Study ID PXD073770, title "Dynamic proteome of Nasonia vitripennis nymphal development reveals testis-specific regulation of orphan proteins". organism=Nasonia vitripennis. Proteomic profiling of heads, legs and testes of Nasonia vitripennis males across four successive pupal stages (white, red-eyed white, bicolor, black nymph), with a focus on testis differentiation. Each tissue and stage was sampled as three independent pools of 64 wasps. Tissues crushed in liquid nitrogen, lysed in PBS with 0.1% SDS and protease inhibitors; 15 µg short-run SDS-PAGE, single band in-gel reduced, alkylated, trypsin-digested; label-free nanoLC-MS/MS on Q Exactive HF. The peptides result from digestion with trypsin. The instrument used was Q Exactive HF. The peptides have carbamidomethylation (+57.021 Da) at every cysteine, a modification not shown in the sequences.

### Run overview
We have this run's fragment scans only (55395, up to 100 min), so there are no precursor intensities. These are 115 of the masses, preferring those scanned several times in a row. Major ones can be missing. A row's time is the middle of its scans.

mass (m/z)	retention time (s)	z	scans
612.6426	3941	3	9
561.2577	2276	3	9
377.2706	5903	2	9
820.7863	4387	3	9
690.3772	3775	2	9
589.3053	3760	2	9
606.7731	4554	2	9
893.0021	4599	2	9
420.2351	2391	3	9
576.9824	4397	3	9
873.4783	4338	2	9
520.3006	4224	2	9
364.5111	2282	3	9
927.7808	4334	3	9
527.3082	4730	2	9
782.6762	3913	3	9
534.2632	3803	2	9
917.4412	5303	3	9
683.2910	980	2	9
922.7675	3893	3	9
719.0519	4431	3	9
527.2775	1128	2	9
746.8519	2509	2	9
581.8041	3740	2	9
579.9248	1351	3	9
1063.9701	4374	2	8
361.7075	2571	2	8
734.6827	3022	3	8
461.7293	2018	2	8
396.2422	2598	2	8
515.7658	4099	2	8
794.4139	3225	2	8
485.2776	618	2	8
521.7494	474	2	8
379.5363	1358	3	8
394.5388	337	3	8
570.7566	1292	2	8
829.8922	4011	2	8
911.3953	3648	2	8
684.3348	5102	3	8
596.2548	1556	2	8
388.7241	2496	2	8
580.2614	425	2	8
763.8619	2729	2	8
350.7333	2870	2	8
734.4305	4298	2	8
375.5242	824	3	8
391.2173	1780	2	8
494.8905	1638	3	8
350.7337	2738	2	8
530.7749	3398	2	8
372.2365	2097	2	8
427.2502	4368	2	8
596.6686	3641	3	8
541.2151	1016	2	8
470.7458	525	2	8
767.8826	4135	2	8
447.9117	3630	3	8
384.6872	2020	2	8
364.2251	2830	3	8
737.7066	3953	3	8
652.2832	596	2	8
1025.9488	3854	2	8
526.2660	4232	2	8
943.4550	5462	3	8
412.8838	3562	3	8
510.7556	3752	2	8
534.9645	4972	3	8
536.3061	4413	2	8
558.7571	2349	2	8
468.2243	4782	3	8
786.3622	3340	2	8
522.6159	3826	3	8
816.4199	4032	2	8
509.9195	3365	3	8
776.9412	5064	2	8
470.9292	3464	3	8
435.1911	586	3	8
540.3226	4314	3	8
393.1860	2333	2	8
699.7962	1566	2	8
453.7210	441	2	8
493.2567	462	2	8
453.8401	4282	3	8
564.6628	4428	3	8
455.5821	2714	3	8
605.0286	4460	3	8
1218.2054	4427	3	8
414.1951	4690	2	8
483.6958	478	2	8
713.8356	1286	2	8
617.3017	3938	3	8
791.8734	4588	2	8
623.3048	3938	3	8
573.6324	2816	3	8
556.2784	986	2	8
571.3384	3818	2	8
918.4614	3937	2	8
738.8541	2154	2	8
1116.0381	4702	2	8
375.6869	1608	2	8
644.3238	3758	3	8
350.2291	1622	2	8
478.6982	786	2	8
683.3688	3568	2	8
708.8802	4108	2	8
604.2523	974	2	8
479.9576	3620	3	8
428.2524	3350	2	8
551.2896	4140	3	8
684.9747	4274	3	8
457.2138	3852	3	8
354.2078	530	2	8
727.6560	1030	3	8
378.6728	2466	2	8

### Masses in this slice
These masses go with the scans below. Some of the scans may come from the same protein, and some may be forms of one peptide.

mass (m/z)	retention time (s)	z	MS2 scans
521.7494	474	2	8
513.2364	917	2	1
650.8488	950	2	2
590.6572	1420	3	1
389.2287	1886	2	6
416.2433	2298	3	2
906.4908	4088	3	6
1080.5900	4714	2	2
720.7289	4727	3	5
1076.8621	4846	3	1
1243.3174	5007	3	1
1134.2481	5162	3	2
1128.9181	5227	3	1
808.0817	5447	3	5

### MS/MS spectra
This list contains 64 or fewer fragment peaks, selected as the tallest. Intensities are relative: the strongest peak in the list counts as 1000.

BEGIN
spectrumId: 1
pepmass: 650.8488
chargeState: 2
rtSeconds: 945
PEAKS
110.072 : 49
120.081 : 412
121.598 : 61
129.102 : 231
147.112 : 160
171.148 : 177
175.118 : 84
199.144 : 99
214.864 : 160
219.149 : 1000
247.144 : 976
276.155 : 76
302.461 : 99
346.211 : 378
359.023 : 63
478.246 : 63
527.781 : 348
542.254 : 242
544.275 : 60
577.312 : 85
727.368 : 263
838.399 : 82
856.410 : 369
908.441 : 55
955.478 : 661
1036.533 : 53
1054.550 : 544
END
Peak identities:
H immonium: 110.072
F immonium: 120.081
y1-H2O: 129.102
y1: 147.112
VV-CO internal: 171.148
VV internal: 199.144
a2: 219.149
b2: 247.144
y2: 276.155
b3: 346.211
y8++: 478.246
y9++: 527.781
y4: 542.254
y10++: 577.312
y6: 727.368
y7-H2O: 838.399
y7: 856.410
y8: 955.478
y9-H2O: 1036.533
y9: 1054.550
Rank 1: FVVVEGKHEEK - very high
Source protein: SHSP domain-containing protein (100118094, A0A7M7TCA2)

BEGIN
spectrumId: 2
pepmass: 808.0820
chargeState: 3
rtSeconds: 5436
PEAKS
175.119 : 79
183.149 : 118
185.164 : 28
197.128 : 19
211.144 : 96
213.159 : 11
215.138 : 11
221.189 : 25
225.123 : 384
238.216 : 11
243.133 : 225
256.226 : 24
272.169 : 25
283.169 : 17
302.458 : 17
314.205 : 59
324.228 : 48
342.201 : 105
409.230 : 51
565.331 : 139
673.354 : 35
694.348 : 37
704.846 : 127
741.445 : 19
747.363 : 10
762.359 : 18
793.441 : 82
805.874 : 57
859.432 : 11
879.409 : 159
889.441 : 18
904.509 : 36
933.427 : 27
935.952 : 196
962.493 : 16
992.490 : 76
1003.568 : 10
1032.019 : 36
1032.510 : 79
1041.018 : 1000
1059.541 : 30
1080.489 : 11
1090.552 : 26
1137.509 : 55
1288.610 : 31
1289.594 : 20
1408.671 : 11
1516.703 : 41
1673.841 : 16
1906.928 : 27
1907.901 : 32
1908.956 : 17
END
Peak identities:
y1: 175.119
PL-CO internal: 183.149
LV-CO internal: 185.164
VP internal: 197.128
PL internal: 211.144
LV internal: 213.159
a2: 215.138
b2-H2O: 225.123
b2: 243.133
y4++: 283.169
a3: 314.205
PLL internal: 324.228
b3: 342.201
y3: 409.230
y4: 565.331
PLLFSD internal: 673.354
y16+++: 694.348
y10++: 704.846
y11++: 762.359
y6: 793.441
y12++: 805.874
y13++: 879.409
y14++: 935.952
y15++: 992.490
y16-H2O++: 1032.019
y16-NH3++: 1032.510
y16++: 1041.018
y17++: 1090.552
y10: 1408.671
Rank 1: (+42.01)-SLVPLLFSDWWQDLDRPHR - very high
Source protein: SHSP domain-containing protein (100118094, A0A7M7TCA2)

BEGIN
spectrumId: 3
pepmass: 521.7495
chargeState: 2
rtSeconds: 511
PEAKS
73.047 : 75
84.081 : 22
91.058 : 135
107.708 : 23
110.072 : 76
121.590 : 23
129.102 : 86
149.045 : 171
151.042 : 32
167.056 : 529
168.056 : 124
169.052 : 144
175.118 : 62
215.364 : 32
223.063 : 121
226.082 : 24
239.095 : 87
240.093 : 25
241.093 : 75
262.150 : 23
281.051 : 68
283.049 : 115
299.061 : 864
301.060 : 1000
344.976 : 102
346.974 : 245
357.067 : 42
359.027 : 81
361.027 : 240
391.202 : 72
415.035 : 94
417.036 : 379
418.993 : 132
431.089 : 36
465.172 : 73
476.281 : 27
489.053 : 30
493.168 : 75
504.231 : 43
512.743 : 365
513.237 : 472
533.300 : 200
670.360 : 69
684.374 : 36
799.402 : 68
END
Peak identities:
H immonium: 110.072
y1: 175.118
b2-H2O: 226.082
y2: 262.150
y7-H2O++: 391.202
y4: 476.281
b4-NH3: 493.168
parent-H2O++: 512.743
parent-NH3++: 513.237
y5: 533.300
y6: 670.360
y7: 799.402
Rank 1: QDEHGTISR - very high
Source protein: SHSP domain-containing protein (100118094, A0A7M7TCA2)

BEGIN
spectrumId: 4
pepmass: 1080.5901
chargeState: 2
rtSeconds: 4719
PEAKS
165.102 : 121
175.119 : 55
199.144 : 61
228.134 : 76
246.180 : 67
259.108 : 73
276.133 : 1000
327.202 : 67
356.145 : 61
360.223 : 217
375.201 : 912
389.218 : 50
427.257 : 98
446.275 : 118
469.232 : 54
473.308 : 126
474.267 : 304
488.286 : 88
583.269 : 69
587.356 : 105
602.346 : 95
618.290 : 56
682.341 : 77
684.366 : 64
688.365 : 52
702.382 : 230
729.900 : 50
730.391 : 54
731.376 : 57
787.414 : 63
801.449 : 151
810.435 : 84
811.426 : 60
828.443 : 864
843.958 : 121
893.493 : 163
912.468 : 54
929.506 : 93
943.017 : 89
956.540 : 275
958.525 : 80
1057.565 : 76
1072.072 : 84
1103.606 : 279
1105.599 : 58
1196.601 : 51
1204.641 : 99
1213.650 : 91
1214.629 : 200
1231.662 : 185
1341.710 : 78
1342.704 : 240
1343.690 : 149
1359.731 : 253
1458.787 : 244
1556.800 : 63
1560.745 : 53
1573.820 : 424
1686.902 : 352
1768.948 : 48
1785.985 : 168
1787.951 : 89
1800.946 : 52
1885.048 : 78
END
Peak identities:
VV internal: 199.144
QV internal: 228.134
y2: 246.180
b2-NH3: 259.108
b2: 276.133
QVV internal: 327.202
PEE internal: 356.145
y3: 360.223
b3: 375.201
VVLD internal: 427.257
a4: 446.275
PEEI internal: 469.232
y4: 473.308
b4: 474.267
PEEIN internal: 583.269
b5: 587.356
y5: 602.346
PEEINV internal: 682.341
b6-H2O: 684.366
b6: 702.382
y12++: 729.900
y13++: 787.414
b7: 801.449
y7-H2O: 810.435
y7-NH3: 811.426
y7: 828.443
y14++: 843.958
y15++: 893.493
b8: 929.506
y16++: 943.017
y8: 956.540
b9: 1057.565
parent-NH3++: 1072.072
y9: 1103.606
b10: 1204.641
y10-H2O: 1213.650
y10-NH3: 1214.629
y10: 1231.662
y11-H2O: 1341.710
y11-NH3: 1342.704
y11: 1359.731
y12: 1458.787
y13-NH3: 1556.800
y13: 1573.820
y14: 1686.902
y15-NH3: 1768.948
y15: 1785.985
b15: 1800.946
y16: 1885.048
Rank 1: FQVVLDVQQFKPEEINVK - very high
Source protein: SHSP domain-containing protein (100118094, A0A7M7TCA2)

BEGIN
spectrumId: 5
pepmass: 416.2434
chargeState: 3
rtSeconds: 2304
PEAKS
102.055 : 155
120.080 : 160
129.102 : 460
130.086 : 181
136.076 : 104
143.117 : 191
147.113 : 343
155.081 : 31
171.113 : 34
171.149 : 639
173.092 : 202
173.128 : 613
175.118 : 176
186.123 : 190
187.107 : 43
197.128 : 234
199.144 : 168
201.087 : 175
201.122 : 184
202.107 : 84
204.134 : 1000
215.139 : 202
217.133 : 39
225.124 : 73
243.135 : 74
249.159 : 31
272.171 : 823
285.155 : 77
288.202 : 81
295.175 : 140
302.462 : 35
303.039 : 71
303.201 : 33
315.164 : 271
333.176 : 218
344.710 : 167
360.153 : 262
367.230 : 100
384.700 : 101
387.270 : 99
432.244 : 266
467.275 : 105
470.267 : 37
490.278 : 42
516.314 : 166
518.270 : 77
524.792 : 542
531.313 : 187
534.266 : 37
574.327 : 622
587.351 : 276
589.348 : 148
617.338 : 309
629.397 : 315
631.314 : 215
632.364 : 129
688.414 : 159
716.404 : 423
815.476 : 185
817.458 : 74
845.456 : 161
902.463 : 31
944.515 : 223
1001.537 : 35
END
Peak identities:
E immonium: 102.055
F immonium: 120.080
y1-H2O: 129.102
y1-NH3: 130.086
y1: 147.113
a2: 171.149
y2-H2O: 186.123
y2-NH3: 187.107
b2: 199.144
y2: 204.134
y3-H2O: 315.164
y3: 333.176
y4: 432.244
y8++: 467.275
b4: 470.267
VDRF internal: 518.270
y9++: 524.792
y5: 531.313
y10++: 574.327
a5: 589.348
b5: 617.338
a6: 688.414
b6: 716.404
b7: 815.476
Rank 1: VVDRFVVVEGK - very high
Source protein: SHSP domain-containing protein (100118094, A0A7M7TCA2)

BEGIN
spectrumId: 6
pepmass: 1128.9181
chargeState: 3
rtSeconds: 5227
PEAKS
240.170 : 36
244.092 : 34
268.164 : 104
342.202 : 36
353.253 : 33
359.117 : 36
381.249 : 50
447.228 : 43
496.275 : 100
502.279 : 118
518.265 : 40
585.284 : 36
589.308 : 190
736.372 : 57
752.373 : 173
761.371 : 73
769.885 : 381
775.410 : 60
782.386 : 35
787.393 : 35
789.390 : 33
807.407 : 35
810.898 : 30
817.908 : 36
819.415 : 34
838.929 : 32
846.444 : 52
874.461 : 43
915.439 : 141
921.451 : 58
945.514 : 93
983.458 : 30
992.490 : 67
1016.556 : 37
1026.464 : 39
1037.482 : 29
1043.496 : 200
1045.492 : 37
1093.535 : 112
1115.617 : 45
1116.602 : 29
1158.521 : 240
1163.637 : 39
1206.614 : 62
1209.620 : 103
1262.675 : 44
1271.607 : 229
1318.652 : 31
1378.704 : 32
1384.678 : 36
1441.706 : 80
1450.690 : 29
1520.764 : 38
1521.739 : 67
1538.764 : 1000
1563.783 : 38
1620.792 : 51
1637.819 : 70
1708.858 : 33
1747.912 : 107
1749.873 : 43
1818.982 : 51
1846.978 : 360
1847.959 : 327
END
Peak identities:
DQ internal: 244.092
AVP internal: 268.164
b3: 342.202
DQD internal: 359.117
LAVP internal: 381.249
PGILD internal: 496.275
y4: 502.279
b5: 585.284
y5: 589.308
y6: 752.373
y13-NH3++: 761.371
y13++: 769.885
b14++: 782.386
b7: 789.390
y14-NH3++: 810.898
y14++: 819.415
b15++: 838.929
b16++: 874.461
y7: 915.439
y8-NH3: 1026.464
y8: 1043.496
y9: 1158.521
b11: 1209.620
y10: 1271.607
y11: 1384.678
y12: 1441.706
y13-H2O: 1520.764
y13-NH3: 1521.739
y13: 1538.764
b14: 1563.783
y14-NH3: 1620.792
y14: 1637.819
y15: 1708.858
b16: 1747.912
b17: 1846.978
Rank 1: LLDQDFGIGLHPEQLAVPGILDQYYSPMVR - very high
Source protein: SHSP domain-containing protein (100118094, A0A7M7TCA2)

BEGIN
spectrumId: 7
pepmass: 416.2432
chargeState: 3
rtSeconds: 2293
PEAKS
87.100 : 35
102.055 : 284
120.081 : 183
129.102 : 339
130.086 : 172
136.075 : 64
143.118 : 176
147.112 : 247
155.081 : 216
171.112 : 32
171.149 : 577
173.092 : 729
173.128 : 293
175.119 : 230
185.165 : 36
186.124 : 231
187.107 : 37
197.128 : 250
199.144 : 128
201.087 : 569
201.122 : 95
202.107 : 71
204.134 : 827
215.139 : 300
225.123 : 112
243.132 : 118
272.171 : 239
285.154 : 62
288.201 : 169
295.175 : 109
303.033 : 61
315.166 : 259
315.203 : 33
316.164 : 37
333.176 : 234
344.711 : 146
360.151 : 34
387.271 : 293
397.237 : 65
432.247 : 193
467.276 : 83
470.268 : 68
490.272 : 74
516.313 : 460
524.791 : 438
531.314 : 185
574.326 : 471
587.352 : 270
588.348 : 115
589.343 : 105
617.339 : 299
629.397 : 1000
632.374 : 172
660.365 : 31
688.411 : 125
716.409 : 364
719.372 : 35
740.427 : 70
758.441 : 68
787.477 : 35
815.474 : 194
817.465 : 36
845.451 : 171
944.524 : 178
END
The same precursor as scan 5 and at about the same time. The peaks in common include scan 5's y1, y2, y3, y4, y5, y8++, y9++ and y10++.
Peak identities:
E immonium: 102.055
F immonium: 120.081
y1-H2O: 129.102
y1-NH3: 130.086
y1: 147.112
a2: 171.149
y2-H2O: 186.124
y2-NH3: 187.107
b2: 199.144
y2: 204.134
y3-H2O: 315.166
y3: 333.176
y4: 432.247
y8++: 467.276
b4: 470.268
y9++: 524.791
y5: 531.314
y10++: 574.326
a5: 589.343
b5: 617.339
a6: 688.411
b6: 716.409
a7: 787.477
b7: 815.474
Rank 1: VVDRFVVVEGK - very high
Source protein: SHSP domain-containing protein (100118094, A0A7M7TCA2)
Apparently also in the isolation window: AELEVIR, charge 2, m/z 415.24; its peaks: y1 175.119, b2 201.087, y2 288.201, y3 387.271, y4 516.313, y5 629.397, y6 758.441

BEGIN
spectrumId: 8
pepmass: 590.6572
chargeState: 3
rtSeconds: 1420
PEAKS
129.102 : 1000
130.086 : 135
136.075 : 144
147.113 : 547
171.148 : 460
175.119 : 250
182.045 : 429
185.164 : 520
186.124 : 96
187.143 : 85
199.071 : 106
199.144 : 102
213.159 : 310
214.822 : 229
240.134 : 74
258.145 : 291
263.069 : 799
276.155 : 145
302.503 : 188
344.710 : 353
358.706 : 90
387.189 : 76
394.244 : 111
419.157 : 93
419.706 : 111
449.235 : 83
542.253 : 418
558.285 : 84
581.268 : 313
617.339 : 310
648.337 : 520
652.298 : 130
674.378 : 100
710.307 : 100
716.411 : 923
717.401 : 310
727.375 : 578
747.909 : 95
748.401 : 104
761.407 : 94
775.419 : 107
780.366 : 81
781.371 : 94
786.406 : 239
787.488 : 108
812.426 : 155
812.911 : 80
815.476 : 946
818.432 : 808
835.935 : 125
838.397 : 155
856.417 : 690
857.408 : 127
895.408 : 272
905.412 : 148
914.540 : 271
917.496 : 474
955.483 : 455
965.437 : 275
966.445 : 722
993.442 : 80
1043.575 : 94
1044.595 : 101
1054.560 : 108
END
Against scan 1, this peptide measures about 469.27 Da heavier. Shared peaks include that scan's y1, y2, y4, y6, y7, y8 and y9. Moved by the same mass: scan 1's b2 to 716.411 (b6 here), b3 to 815.476 (b7 here).
Peak identities:
y1-H2O: 129.102
y1-NH3: 130.086
y1: 147.113
a2: 171.148
GK internal: 186.124
b2: 199.144
y2-H2O: 258.145
y2: 276.155
b6++: 358.706
y3-H2O: 387.189
y7-H2O++: 419.706
y4: 542.253
b5: 617.339
b12-H2O++: 674.378
b6: 716.411
y6: 727.375
b13++: 747.909
y13++: 786.406
b14++: 812.426
b7: 815.476
y14++: 835.935
y7-H2O: 838.397
y7: 856.417
b8: 914.540
y8: 955.483
b9: 1043.575
y9: 1054.560
Rank 1: VVDRFVVVEGKHEEK - very high
Source protein: SHSP domain-containing protein (100118094, A0A7M7TCA2)

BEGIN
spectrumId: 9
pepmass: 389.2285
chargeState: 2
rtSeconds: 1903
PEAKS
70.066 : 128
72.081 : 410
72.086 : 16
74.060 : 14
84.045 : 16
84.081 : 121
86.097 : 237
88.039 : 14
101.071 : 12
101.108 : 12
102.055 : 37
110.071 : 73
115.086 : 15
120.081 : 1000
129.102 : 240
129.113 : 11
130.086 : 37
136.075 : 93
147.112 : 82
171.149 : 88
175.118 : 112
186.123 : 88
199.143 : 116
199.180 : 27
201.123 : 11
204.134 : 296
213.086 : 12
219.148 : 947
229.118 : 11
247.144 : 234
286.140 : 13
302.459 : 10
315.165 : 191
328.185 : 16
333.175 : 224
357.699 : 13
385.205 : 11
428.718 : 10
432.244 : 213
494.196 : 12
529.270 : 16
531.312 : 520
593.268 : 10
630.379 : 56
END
Against scan 7, this peptide measures about 469.27 Da lighter. Recurring here: scan 7's y1, y2, y3, y4 and y5. Shifted by that mass: that scan's b6 to 247.144 (b2 here).
Peak identities:
V immonium: 72.081
E-H2O immonium: 84.045
K-NH3 immonium: 84.081
K immonium: 101.108
E immonium: 102.055
F immonium: 120.081
y1-H2O: 129.102
y1-NH3: 130.086
y1: 147.112
VV-CO internal: 171.149
y2-H2O: 186.123
VV internal: 199.143
VE-CO internal: 201.123
y2: 204.134
a2: 219.148
VE internal: 229.118
b2: 247.144
VEG internal: 286.140
y3-H2O: 315.165
VVE internal: 328.185
y3: 333.175
VVEG internal: 385.205
y4: 432.244
y5: 531.312
y6: 630.379
Rank 1: FVVVEGK - very high
Source protein: SHSP domain-containing protein (100118094, A0A7M7TCA2)

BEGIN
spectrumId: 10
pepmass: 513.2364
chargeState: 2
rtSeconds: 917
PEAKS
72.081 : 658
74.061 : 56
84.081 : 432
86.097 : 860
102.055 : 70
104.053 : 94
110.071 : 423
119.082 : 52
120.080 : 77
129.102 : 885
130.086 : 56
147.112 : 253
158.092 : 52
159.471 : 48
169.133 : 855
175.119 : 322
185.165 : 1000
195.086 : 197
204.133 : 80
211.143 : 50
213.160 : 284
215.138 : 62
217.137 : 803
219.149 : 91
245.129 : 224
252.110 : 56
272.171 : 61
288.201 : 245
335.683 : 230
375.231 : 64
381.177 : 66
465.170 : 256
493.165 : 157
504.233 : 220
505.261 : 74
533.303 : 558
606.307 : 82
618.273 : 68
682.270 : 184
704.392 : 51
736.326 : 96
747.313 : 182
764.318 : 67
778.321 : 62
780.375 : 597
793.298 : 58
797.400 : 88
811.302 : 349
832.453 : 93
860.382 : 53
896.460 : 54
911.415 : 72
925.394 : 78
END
Peak identities:
T immonium: 74.061
L/I immonium: 86.097
E immonium: 102.055
H immonium: 110.071
y1-NH3: 158.092
y1: 175.119
y6++: 335.683
y3: 375.231
a4: 465.170
b4: 493.165
parent-H2O++: 504.233
y5: 533.303
a7: 736.326
b7: 764.318
Rank 1: (-17.03)-QDEHGTISR - very high
Source protein: SHSP domain-containing protein (100118094, A0A7M7TCA2)

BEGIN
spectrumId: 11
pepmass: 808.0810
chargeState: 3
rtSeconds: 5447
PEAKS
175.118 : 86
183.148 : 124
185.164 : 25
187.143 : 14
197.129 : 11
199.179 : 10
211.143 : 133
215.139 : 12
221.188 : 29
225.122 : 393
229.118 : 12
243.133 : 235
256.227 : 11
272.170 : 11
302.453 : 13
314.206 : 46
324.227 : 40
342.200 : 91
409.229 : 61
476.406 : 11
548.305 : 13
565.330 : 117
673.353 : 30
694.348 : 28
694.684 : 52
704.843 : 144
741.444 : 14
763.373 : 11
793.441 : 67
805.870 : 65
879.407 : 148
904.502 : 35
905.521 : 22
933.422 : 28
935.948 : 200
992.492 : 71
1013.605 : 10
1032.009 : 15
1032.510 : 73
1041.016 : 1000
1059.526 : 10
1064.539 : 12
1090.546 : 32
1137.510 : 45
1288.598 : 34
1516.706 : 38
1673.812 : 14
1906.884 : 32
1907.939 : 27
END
Same precursor as scan 2 and at about the same time. The peaks in common include that scan's y10++, y12++, y13++, y14++, y15++, y16++, y16+++ and y17++.
Peak identities:
y1: 175.118
PL-CO internal: 183.148
VP internal: 197.129
PL internal: 211.143
a2: 215.139
b2-H2O: 225.122
DL internal: 229.118
b2: 243.133
a3: 314.206
PLL internal: 324.227
b3: 342.200
y3: 409.229
y4-NH3: 548.305
y4: 565.330
PLLFSD internal: 673.353
y16+++: 694.348
y16+++ 13C: 694.684
y10++: 704.843
y6: 793.441
y12++: 805.870
y13++: 879.407
y14++: 935.948
y15++: 992.492
y16-H2O++: 1032.009
y16-NH3++: 1032.510
y16++: 1041.016
y17++: 1090.546
Rank 1: (+42.01)-SLVPLLFSDWWQDLDRPHR - very high
Source protein: SHSP domain-containing protein (100118094, A0A7M7TCA2)

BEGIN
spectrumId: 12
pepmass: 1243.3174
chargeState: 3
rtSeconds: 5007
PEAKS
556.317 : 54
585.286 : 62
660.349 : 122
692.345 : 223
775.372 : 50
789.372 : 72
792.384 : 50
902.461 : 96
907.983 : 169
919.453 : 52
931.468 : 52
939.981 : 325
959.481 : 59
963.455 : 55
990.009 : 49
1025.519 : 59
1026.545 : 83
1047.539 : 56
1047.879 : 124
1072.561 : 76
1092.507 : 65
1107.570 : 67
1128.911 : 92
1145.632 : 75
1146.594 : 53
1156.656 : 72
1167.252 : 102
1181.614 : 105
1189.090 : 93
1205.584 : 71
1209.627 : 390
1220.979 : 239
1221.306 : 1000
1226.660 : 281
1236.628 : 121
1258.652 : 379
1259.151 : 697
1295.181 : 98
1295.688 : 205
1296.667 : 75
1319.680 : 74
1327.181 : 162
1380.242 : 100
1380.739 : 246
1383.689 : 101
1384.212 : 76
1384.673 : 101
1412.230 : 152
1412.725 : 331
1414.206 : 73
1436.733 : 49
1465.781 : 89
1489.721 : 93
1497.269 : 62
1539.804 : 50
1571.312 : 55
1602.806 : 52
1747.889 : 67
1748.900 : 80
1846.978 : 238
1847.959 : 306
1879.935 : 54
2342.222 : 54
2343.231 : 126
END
Peak identities:
b5: 585.286
y11-CH4SO++: 660.349
y11++: 692.345
b7: 789.372
b8: 902.461
y16-CH4SO++: 907.983
y16-NH3++: 931.468
y16++: 939.981
b9: 959.481
b10: 1072.561
b11: 1209.627
parent-CH4SO+++: 1220.979
parent-CH4SO+++ 13C: 1221.306
b23-H2O++: 1226.660
parent-NH3+++: 1236.628
y22++: 1258.652
y22++ 13C: 1259.151
y23-CH4SO++: 1295.181
y23-CH4SO++ 13C: 1295.688
y11-CH4SO: 1319.680
y23++: 1327.181
y25-CH4SO++: 1380.242
y25-CH4SO++ 13C: 1380.739
y11: 1383.689
y25++: 1412.230
y25++ 13C: 1412.725
y27++: 1497.269
b16: 1747.889
b16 13C: 1748.900
b17: 1846.978
b22: 2342.222
b22 13C: 2343.231
Rank 1: LLDQDFGIGLHPEQLAVPGILDQYYSPM(+15.99)VRPAR with an M+3 precursor - high
Source protein: SHSP domain-containing protein (100118094, A0A7M7TCA2)

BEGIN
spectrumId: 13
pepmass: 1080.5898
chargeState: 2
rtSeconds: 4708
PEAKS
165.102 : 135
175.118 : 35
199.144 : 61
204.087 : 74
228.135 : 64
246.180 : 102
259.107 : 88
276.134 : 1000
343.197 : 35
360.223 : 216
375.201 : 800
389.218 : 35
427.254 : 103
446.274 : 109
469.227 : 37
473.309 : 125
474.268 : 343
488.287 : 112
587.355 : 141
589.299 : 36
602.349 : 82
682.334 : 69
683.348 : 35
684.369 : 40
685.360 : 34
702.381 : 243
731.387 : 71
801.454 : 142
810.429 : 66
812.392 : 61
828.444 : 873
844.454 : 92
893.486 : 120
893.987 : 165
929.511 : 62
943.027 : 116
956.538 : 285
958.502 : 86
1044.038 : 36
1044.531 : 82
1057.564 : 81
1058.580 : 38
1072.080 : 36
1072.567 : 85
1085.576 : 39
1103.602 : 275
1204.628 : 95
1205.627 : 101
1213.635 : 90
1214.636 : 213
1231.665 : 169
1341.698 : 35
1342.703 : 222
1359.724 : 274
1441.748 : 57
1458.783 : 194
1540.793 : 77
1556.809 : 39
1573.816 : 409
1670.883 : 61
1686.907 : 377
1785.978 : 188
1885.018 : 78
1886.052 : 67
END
Same precursor as scan 4 and at about the same time. Recurring here: that scan's y11, y12, y13, y14, y15, y15++, y16 and y16++.
Peak identities:
VV internal: 199.144
QV internal: 228.135
y2: 246.180
b2-NH3: 259.107
b2: 276.134
y3-NH3: 343.197
y3: 360.223
b3: 375.201
VVLD internal: 427.254
a4: 446.274
PEEI internal: 469.227
y4: 473.309
b4: 474.268
b5: 587.355
y5: 602.349
PEEINV internal: 682.334
b6-H2O: 684.369
b6-NH3: 685.360
b6: 702.381
y6: 731.387
b7: 801.454
y7-H2O: 810.429
y7: 828.444
y15++: 893.486
y15++ 13C: 893.987
b8: 929.511
y16++: 943.027
y8: 956.538
b9: 1057.564
parent-NH3++: 1072.080
y9: 1103.602
b10: 1204.628
b10 13C: 1205.627
y10-H2O: 1213.635
y10-NH3: 1214.636
y10: 1231.665
y11-H2O: 1341.698
y11-NH3: 1342.703
y11: 1359.724
y12-NH3: 1441.748
y12: 1458.783
b13-H2O: 1540.793
y13-NH3: 1556.809
y13: 1573.816
y14: 1686.907
y15: 1785.978
y16: 1885.018
Rank 1: FQVVLDVQQFKPEEINVK - very high
Source protein: SHSP domain-containing protein (100118094, A0A7M7TCA2)

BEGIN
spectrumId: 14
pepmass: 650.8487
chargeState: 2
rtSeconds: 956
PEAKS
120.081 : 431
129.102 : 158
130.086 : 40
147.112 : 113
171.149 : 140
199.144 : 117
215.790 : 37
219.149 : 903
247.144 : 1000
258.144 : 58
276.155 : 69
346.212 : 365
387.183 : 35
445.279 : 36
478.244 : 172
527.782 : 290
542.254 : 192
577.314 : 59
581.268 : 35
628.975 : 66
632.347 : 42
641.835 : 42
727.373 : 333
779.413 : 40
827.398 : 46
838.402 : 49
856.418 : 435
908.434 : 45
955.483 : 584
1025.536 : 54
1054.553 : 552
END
The same precursor as scan 1 and at about the same time. Recurring here: scan 1's y4, y6, y7, y8, y8++, y9, y9++ and y10++.
Peak identities:
F immonium: 120.081
y1-H2O: 129.102
y1-NH3: 130.086
y1: 147.112
VV-CO internal: 171.149
VV internal: 199.144
a2: 219.149
b2: 247.144
y2-H2O: 258.144
y2: 276.155
b3: 346.212
y3-H2O: 387.183
b4: 445.279
y8++: 478.244
y9++: 527.782
y4: 542.254
y10++: 577.314
parent-H2O++: 641.835
y6: 727.373
y7-H2O: 838.402
y7: 856.418
y8: 955.483
b9: 1025.536
y9: 1054.553
Rank 1: FVVVEGKHEEK - very high
Source protein: SHSP domain-containing protein (100118094, A0A7M7TCA2)

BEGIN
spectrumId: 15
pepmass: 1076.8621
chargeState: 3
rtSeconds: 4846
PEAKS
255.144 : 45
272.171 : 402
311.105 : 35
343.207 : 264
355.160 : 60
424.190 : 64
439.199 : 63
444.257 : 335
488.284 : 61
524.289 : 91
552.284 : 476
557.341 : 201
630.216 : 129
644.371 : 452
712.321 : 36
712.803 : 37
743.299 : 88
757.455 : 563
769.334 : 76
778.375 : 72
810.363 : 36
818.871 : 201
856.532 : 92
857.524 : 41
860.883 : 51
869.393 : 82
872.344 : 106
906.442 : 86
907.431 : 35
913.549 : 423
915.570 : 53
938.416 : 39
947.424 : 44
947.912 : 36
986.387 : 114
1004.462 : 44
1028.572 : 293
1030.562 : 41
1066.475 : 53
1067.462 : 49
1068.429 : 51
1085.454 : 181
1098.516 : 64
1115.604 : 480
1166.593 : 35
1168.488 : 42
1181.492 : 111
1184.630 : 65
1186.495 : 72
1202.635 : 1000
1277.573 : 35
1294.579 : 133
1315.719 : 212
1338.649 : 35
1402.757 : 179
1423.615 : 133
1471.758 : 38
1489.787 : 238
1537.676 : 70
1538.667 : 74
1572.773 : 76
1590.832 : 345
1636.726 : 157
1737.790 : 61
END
Peak identities:
y2-NH3: 255.144
y2: 272.171
YM(+15.99) internal: 311.105
y3: 343.207
PEQ internal: 355.160
YM(+15.99)I internal: 424.190
b3: 439.199
y4: 444.257
b4-CH4SO: 488.284
a4: 524.289
b4: 552.284
y5: 557.341
PEQCD internal: 630.216
y6: 644.371
b11++: 712.321
PEQCDI internal: 743.299
y7: 757.455
b12++: 769.334
b6: 778.375
b13-NH3++: 810.363
b13++: 818.871
y8: 856.532
b14-NH3++: 860.883
b14++: 869.393
b7: 906.442
y9: 913.549
b16-H2O++: 947.424
b16-NH3++: 947.912
b17-NH3++: 1004.462
y10: 1028.572
b8: 1066.475
y11: 1115.604
b9: 1181.492
y12-H2O: 1184.630
y12: 1202.635
b10: 1294.579
y13: 1315.719
y14: 1402.757
b11: 1423.615
y15-H2O: 1471.758
y15: 1489.787
b12: 1537.676
b12 13C: 1538.667
y16: 1590.832
b13: 1636.726
b14: 1737.790
Rank 1: KYM(+15.99)IPEQCDIENVTSSLSSDGVLSITAPR with an M+2 precursor - very high
Source protein: SHSP domain-containing protein (100118094, A0A7M7TCA2)

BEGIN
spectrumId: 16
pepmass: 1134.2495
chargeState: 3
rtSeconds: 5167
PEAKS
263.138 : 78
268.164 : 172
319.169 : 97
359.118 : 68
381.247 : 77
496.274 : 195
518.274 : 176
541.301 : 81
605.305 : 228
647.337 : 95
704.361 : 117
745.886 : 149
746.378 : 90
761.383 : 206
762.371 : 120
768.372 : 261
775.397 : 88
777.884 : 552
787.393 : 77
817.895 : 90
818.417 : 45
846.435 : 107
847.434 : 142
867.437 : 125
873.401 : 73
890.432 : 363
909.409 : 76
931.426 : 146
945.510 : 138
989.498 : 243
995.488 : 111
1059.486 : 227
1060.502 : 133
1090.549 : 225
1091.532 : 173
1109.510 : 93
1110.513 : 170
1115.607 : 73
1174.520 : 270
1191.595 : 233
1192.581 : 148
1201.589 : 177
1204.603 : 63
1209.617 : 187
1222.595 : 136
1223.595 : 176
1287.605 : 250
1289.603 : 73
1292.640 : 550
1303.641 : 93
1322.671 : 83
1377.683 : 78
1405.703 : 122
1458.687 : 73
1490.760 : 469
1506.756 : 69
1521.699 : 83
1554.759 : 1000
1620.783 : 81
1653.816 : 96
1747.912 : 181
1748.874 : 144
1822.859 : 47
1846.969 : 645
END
Relative to scan 6, this peptide measures about 15.99 Da heavier. Shared peaks include that scan's b11, b16 and b17. Shifted by that mass: scan 6's y4 to 518.274, y5 to 605.305, y6 to 768.372, y7 to 931.426, y8 to 1059.486.
Peak identities:
AVP internal: 268.164
DQD internal: 359.118
LAVP internal: 381.247
PGILD internal: 496.274
y4: 518.274
y5: 605.305
y13-CH4SO++: 745.886
y6: 768.372
y13++: 777.884
y14-H2O++: 818.417
y7-CH4SO: 867.437
y7: 931.426
y8-CH4SO: 995.488
y8: 1059.486
y9-CH4SO: 1110.513
y9: 1174.520
b11-NH3: 1192.581
b11: 1209.617
y10: 1287.605
b27++: 1490.760
y13: 1554.759
y14: 1653.816
b16: 1747.912
b17: 1846.969
Rank 1: LLDQDFGIGLHPEQLAVPGILDQYYSPM(+15.99)VR - high
Source protein: SHSP domain-containing protein (100118094, A0A7M7TCA2)

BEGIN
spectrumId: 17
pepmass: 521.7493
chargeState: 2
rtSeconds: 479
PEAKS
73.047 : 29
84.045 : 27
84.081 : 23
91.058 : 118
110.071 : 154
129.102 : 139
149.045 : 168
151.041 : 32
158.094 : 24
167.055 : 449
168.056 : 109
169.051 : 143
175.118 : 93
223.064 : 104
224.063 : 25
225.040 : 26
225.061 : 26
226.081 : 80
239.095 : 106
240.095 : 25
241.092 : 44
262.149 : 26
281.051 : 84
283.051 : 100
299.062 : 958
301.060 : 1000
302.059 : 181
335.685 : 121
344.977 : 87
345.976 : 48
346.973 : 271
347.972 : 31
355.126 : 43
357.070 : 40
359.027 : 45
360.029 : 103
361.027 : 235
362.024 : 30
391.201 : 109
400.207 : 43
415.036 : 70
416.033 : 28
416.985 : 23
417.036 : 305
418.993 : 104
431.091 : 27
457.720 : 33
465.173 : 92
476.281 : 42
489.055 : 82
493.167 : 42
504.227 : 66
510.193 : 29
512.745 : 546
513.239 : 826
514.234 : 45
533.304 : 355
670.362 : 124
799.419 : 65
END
Same precursor as scan 3. Shared peaks include scan 3's y1, y2, y4, y5 and y6.
Peak identities:
E-H2O immonium: 84.045
H immonium: 110.071
y1-NH3: 158.094
y1: 175.118
b2-H2O: 226.081
y2: 262.149
y6++: 335.685
b3-H2O: 355.126
y7-H2O++: 391.201
y7++: 400.207
y8++: 457.720
y4: 476.281
b4-NH3: 493.167
b4: 510.193
parent-H2O++: 512.745
parent-NH3++: 513.239
y5: 533.304
y6: 670.362
Rank 1: QDEHGTISR - very high
Source protein: SHSP domain-containing protein (100118094, A0A7M7TCA2)

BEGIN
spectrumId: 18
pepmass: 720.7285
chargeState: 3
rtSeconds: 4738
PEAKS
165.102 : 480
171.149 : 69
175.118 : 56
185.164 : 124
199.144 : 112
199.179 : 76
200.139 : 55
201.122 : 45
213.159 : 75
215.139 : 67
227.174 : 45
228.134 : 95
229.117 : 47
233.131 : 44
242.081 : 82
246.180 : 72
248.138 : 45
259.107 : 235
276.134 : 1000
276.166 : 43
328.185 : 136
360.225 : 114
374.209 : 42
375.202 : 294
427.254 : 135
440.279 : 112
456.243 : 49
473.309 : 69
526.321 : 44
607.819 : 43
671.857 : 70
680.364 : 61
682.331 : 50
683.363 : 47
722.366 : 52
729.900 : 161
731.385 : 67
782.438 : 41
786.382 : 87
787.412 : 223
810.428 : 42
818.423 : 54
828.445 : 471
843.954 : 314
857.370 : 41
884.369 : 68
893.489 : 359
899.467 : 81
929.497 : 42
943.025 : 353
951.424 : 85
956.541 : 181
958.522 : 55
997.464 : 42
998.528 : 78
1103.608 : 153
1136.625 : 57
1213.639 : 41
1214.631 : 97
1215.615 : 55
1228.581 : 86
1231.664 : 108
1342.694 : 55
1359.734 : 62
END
The same neutral mass as scan 13, in a different charge state. Recurring here: scan 13's y6, y7, y8, y9, y10, y11, y15++ and y16++.
Peak identities:
VV-CO internal: 171.149
VL-CO internal: 185.164
VV internal: 199.144
QV-CO internal: 200.139
LD-CO internal: 201.122
VL internal: 213.159
QV internal: 228.134
LD internal: 229.117
y2: 246.180
a2: 248.138
b2-NH3: 259.107
b2: 276.134
VLD internal: 328.185
y3: 360.225
b3: 375.202
VVLD internal: 427.254
LDVQ internal: 456.243
y4: 473.309
y10-NH3++: 607.819
y11-NH3++: 671.857
y11++: 680.364
y12++: 729.900
y6: 731.385
y13++: 787.412
y7-H2O: 810.428
y7: 828.445
y14++: 843.954
y15++: 893.489
y16++: 943.025
y8: 956.541
b17-H2O++: 998.528
y9: 1103.608
y10-NH3: 1214.631
y10: 1231.664
y11-NH3: 1342.694
y11: 1359.734
Rank 1: FQVVLDVQQFKPEEINVK - very high
Source protein: SHSP domain-containing protein (100118094, A0A7M7TCA2)

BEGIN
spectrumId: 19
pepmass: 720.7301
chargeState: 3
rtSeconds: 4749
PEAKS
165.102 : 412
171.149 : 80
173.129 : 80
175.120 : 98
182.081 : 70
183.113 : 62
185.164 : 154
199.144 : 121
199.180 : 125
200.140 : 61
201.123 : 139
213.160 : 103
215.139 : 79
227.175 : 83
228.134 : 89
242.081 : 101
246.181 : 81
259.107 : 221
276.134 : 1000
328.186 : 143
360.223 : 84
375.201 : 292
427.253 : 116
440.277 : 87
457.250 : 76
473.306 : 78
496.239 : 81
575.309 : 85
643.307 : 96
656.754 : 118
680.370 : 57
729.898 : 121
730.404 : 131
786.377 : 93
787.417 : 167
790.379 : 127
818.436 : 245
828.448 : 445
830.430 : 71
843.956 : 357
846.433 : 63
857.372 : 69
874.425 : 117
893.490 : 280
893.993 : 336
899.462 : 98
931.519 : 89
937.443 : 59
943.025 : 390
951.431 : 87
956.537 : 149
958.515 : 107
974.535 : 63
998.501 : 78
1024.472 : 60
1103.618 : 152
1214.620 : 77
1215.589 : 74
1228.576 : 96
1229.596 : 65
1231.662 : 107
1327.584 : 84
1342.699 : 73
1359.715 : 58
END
The same neutral mass as scan 4, at another charge. The peaks in common include that scan's y9, y10, y11, y12++, y13++, y14++, y15++ and y16++.
Peak identities:
VV-CO internal: 171.149
VL-CO internal: 185.164
VV internal: 199.144
QV-CO internal: 200.140
VL internal: 213.160
QV internal: 228.134
y2: 246.181
b2-NH3: 259.107
b2: 276.134
VLD internal: 328.186
y3: 360.223
b3: 375.201
VVLD internal: 427.253
b4-NH3: 457.250
y4: 473.306
y11++: 680.370
y12++: 729.898
y12++ 13C: 730.404
y13++: 787.417
y7: 828.448
y14++: 843.956
y15++: 893.490
y15++ 13C: 893.993
y16++: 943.025
y8: 956.537
y9: 1103.618
y10-NH3: 1214.620
y10: 1231.662
y11-NH3: 1342.699
y11: 1359.715
Rank 1: FQVVLDVQQFKPEEINVK - very high
Source protein: SHSP domain-containing protein (100118094, A0A7M7TCA2)

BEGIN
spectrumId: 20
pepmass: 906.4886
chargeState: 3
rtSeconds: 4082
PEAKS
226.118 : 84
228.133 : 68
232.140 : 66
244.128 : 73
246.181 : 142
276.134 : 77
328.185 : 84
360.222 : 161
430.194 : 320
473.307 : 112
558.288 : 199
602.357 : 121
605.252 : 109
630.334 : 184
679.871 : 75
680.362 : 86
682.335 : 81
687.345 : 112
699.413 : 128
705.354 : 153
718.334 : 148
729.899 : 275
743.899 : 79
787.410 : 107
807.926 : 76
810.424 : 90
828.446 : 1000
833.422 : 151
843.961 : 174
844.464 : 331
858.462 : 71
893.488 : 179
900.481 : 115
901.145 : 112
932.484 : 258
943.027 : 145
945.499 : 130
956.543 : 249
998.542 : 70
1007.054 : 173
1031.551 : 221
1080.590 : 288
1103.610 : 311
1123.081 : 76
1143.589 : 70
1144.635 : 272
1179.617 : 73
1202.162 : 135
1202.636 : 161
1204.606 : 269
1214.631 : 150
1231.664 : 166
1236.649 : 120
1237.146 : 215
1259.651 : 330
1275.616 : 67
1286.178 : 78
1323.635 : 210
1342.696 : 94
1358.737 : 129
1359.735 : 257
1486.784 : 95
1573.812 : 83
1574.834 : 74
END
Relative to scan 19, the neutral mass is about 557.28 Da heavier. Recurring here: scan 19's y10, y11, y11++, y12++, y13++, y14++, y15++ and y16++. Moved by the same mass: scan 19's b2 to 833.422 (b7 here), b3 to 932.484 (b8 here).
Peak identities:
QV internal: 228.133
DK internal: 244.128
y2: 246.181
FQ internal: 276.134
VLD internal: 328.185
y3: 360.222
b4: 430.194
y4: 473.307
b5: 558.288
y5: 602.357
b11++: 630.334
b12++: 679.871
y11++: 680.362
b6-H2O: 687.345
b6: 705.354
y12++: 729.899
b13++: 743.899
y13++: 787.410
b14++: 807.926
y7-H2O: 810.424
y7: 828.446
b7: 833.422
y14++: 843.961
y21+++: 844.464
y15++: 893.488
parent-H2O+++: 900.481
b8: 932.484
y16++: 943.027
b16++: 945.499
y8: 956.543
y17-NH3++: 998.542
y17++: 1007.054
b9: 1031.551
y18++: 1080.590
y9: 1103.610
b19++: 1123.081
b10: 1144.635
b20++: 1179.617
y20++: 1202.162
y10-NH3: 1214.631
y10: 1231.664
b21++: 1236.649
b21++ 13C: 1237.146
b11: 1259.651
b22++: 1286.178
y11-NH3: 1342.696
b12: 1358.737
y11: 1359.735
b13: 1486.784
y13: 1573.812
Rank 1: ADKDKFQVVLDVQQFKPEEINVK - very high
Source protein: SHSP domain-containing protein (100118094, A0A7M7TCA2)

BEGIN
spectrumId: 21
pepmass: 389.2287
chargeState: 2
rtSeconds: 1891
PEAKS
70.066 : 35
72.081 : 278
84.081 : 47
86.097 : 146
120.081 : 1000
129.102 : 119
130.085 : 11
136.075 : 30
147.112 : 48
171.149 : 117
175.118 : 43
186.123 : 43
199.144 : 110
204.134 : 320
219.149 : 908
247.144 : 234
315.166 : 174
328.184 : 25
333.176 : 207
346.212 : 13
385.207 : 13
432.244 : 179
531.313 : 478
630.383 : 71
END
The same precursor as scan 9 and at about the same time. Recurring here: scan 9's b2, y1, y2, y3, y4, y5 and y6.
Peak identities:
V immonium: 72.081
K-NH3 immonium: 84.081
F immonium: 120.081
y1-H2O: 129.102
y1-NH3: 130.085
y1: 147.112
VV-CO internal: 171.149
y2-H2O: 186.123
VV internal: 199.144
y2: 204.134
a2: 219.149
b2: 247.144
y3-H2O: 315.166
VVE internal: 328.184
y3: 333.176
b3: 346.212
VVEG internal: 385.207
y4: 432.244
y5: 531.313
y6: 630.383
Rank 1: FVVVEGK - very high
Source protein: SHSP domain-containing protein (100118094, A0A7M7TCA2)

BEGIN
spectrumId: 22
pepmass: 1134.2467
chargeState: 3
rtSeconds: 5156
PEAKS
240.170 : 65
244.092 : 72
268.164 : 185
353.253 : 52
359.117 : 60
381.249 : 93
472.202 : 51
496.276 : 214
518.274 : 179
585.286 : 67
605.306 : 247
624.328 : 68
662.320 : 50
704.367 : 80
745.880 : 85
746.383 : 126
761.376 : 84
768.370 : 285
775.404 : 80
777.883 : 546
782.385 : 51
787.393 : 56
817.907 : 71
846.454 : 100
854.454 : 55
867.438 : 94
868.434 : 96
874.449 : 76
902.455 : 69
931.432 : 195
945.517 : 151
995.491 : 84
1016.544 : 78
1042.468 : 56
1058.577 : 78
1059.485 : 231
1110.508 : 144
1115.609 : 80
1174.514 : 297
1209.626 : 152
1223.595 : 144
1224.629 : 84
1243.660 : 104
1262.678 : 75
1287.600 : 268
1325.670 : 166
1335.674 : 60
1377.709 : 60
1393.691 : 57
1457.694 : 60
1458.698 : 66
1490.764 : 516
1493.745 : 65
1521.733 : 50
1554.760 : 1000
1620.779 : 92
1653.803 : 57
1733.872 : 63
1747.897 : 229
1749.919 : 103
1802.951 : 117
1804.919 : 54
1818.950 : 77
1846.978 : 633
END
Same precursor as scan 16 and at about the same time. Recurring here: scan 16's y6, y7, y8, y9, y10, y13, y13++ and y14.
Peak identities:
DQ internal: 244.092
AVP internal: 268.164
DQD internal: 359.117
LAVP internal: 381.249
LDQD internal: 472.202
PGILD internal: 496.276
y4: 518.274
b5: 585.286
y5: 605.306
y6-CH4SO: 704.367
y13-CH4SO++: 745.880
y13-CH4SO++ 13C: 746.383
y6: 768.370
y13++: 777.883
b14++: 782.385
y7-CH4SO: 867.438
y7-CH4SO 13C: 868.434
b16++: 874.449
b8: 902.455
y7: 931.432
y8-CH4SO: 995.491
y8-NH3: 1042.468
y8: 1059.485
y9: 1174.514
b11: 1209.626
y10-CH4SO: 1223.595
y10: 1287.600
y12: 1457.694
y12 13C: 1458.698
b27++: 1490.764
y27-NH3++: 1521.733
y13: 1554.760
y14: 1653.803
b16: 1747.897
b17: 1846.978
Rank 1: LLDQDFGIGLHPEQLAVPGILDQYYSPM(+15.99)VR - very high
Source protein: SHSP domain-containing protein (100118094, A0A7M7TCA2)

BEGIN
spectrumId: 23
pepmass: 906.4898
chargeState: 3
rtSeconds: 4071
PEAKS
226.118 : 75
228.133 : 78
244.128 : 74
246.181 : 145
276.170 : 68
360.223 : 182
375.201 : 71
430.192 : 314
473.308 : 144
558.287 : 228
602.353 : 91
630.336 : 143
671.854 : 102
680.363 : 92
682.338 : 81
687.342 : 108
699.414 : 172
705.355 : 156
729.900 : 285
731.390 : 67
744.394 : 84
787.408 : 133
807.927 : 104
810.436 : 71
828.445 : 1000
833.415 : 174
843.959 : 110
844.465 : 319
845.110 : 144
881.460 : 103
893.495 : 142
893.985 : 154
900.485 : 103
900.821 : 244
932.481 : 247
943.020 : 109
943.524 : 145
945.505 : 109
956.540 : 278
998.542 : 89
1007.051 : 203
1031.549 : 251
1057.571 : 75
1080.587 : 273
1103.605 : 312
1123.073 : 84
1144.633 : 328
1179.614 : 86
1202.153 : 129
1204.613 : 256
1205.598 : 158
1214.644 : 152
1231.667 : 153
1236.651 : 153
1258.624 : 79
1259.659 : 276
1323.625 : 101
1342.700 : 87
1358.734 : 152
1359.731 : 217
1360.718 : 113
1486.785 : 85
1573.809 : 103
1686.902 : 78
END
The same precursor as scan 20 and at about the same time. Recurring here: scan 20's y13++, y14++, y15++, y16++, y17++, y18++, y20++ and y21+++.
Peak identities:
QV internal: 228.133
DK internal: 244.128
y2: 246.181
KF internal: 276.170
y3: 360.223
FQV internal: 375.201
b4: 430.192
y4: 473.308
b5: 558.287
y5: 602.353
b11++: 630.336
y11-NH3++: 671.854
y11++: 680.363
PEEINV internal: 682.338
b6-H2O: 687.342
b6: 705.355
y12++: 729.900
y6: 731.390
y13++: 787.408
b14++: 807.927
y7-H2O: 810.436
y7: 828.445
b7: 833.415
y14++: 843.959
y21+++: 844.465
b15++: 881.460
y15++: 893.495
parent-H2O+++: 900.485
parent-NH3+++: 900.821
b8: 932.481
y16++: 943.020
y16++ 13C: 943.524
b16++: 945.505
y8: 956.540
y17-NH3++: 998.542
y17++: 1007.051
b9: 1031.549
y18++: 1080.587
y9: 1103.605
b19++: 1123.073
b10: 1144.633
b20++: 1179.614
y20++: 1202.153
y10-NH3: 1214.644
y10: 1231.667
b21++: 1236.651
b11: 1259.659
y11-NH3: 1342.700
b12: 1358.734
y11: 1359.731
b13: 1486.785
y13: 1573.809
y14: 1686.902
Rank 1: ADKDKFQVVLDVQQFKPEEINVK - very high
Source protein: SHSP domain-containing protein (100118094, A0A7M7TCA2)

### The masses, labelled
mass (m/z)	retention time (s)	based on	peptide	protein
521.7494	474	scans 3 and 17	QDEHGTISR	SHSP domain-containing protein (A0A7M7TCA2)
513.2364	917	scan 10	(-17.03)-QDEHGTISR	SHSP domain-containing protein (A0A7M7TCA2)
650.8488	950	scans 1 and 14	FVVVEGKHEEK	SHSP domain-containing protein (A0A7M7TCA2)
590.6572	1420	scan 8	VVDRFVVVEGKHEEK	SHSP domain-containing protein (A0A7M7TCA2)
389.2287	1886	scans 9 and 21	FVVVEGK	SHSP domain-containing protein (A0A7M7TCA2)
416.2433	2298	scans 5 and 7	VVDRFVVVEGK	SHSP domain-containing protein (A0A7M7TCA2)
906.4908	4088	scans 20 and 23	ADKDKFQVVLDVQQFKPEEINVK	SHSP domain-containing protein (A0A7M7TCA2)
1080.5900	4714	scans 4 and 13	FQVVLDVQQFKPEEINVK	SHSP domain-containing protein (A0A7M7TCA2)
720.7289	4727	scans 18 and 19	FQVVLDVQQFKPEEINVK	SHSP domain-containing protein (A0A7M7TCA2)
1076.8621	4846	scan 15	KYM(+15.99)IPEQCDIENVTSSLSSDGVLSITAPR with an M+2 precursor	SHSP domain-containing protein (A0A7M7TCA2)
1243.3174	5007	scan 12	LLDQDFGIGLHPEQLAVPGILDQYYSPM(+15.99)VRPAR with an M+3 precursor	SHSP domain-containing protein (A0A7M7TCA2)
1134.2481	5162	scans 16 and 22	LLDQDFGIGLHPEQLAVPGILDQYYSPM(+15.99)VR	SHSP domain-containing protein (A0A7M7TCA2)
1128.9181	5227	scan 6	LLDQDFGIGLHPEQLAVPGILDQYYSPMVR	SHSP domain-containing protein (A0A7M7TCA2)
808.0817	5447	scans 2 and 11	(+42.01)-SLVPLLFSDWWQDLDRPHR	SHSP domain-containing protein (A0A7M7TCA2)

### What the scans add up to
- Scans 1, 2, 3, 4, 5, 6, 7, 8, 9, 10, 11, 12, 13, 14, 15, 16, 17, 18, 19, 20, 21, 22 and 23: 11 peptides of SHSP domain-containing protein (100118094, A0A7M7TCA2). These scans cover residues 2-53, 80-126 and 131-159 of its 199 residues.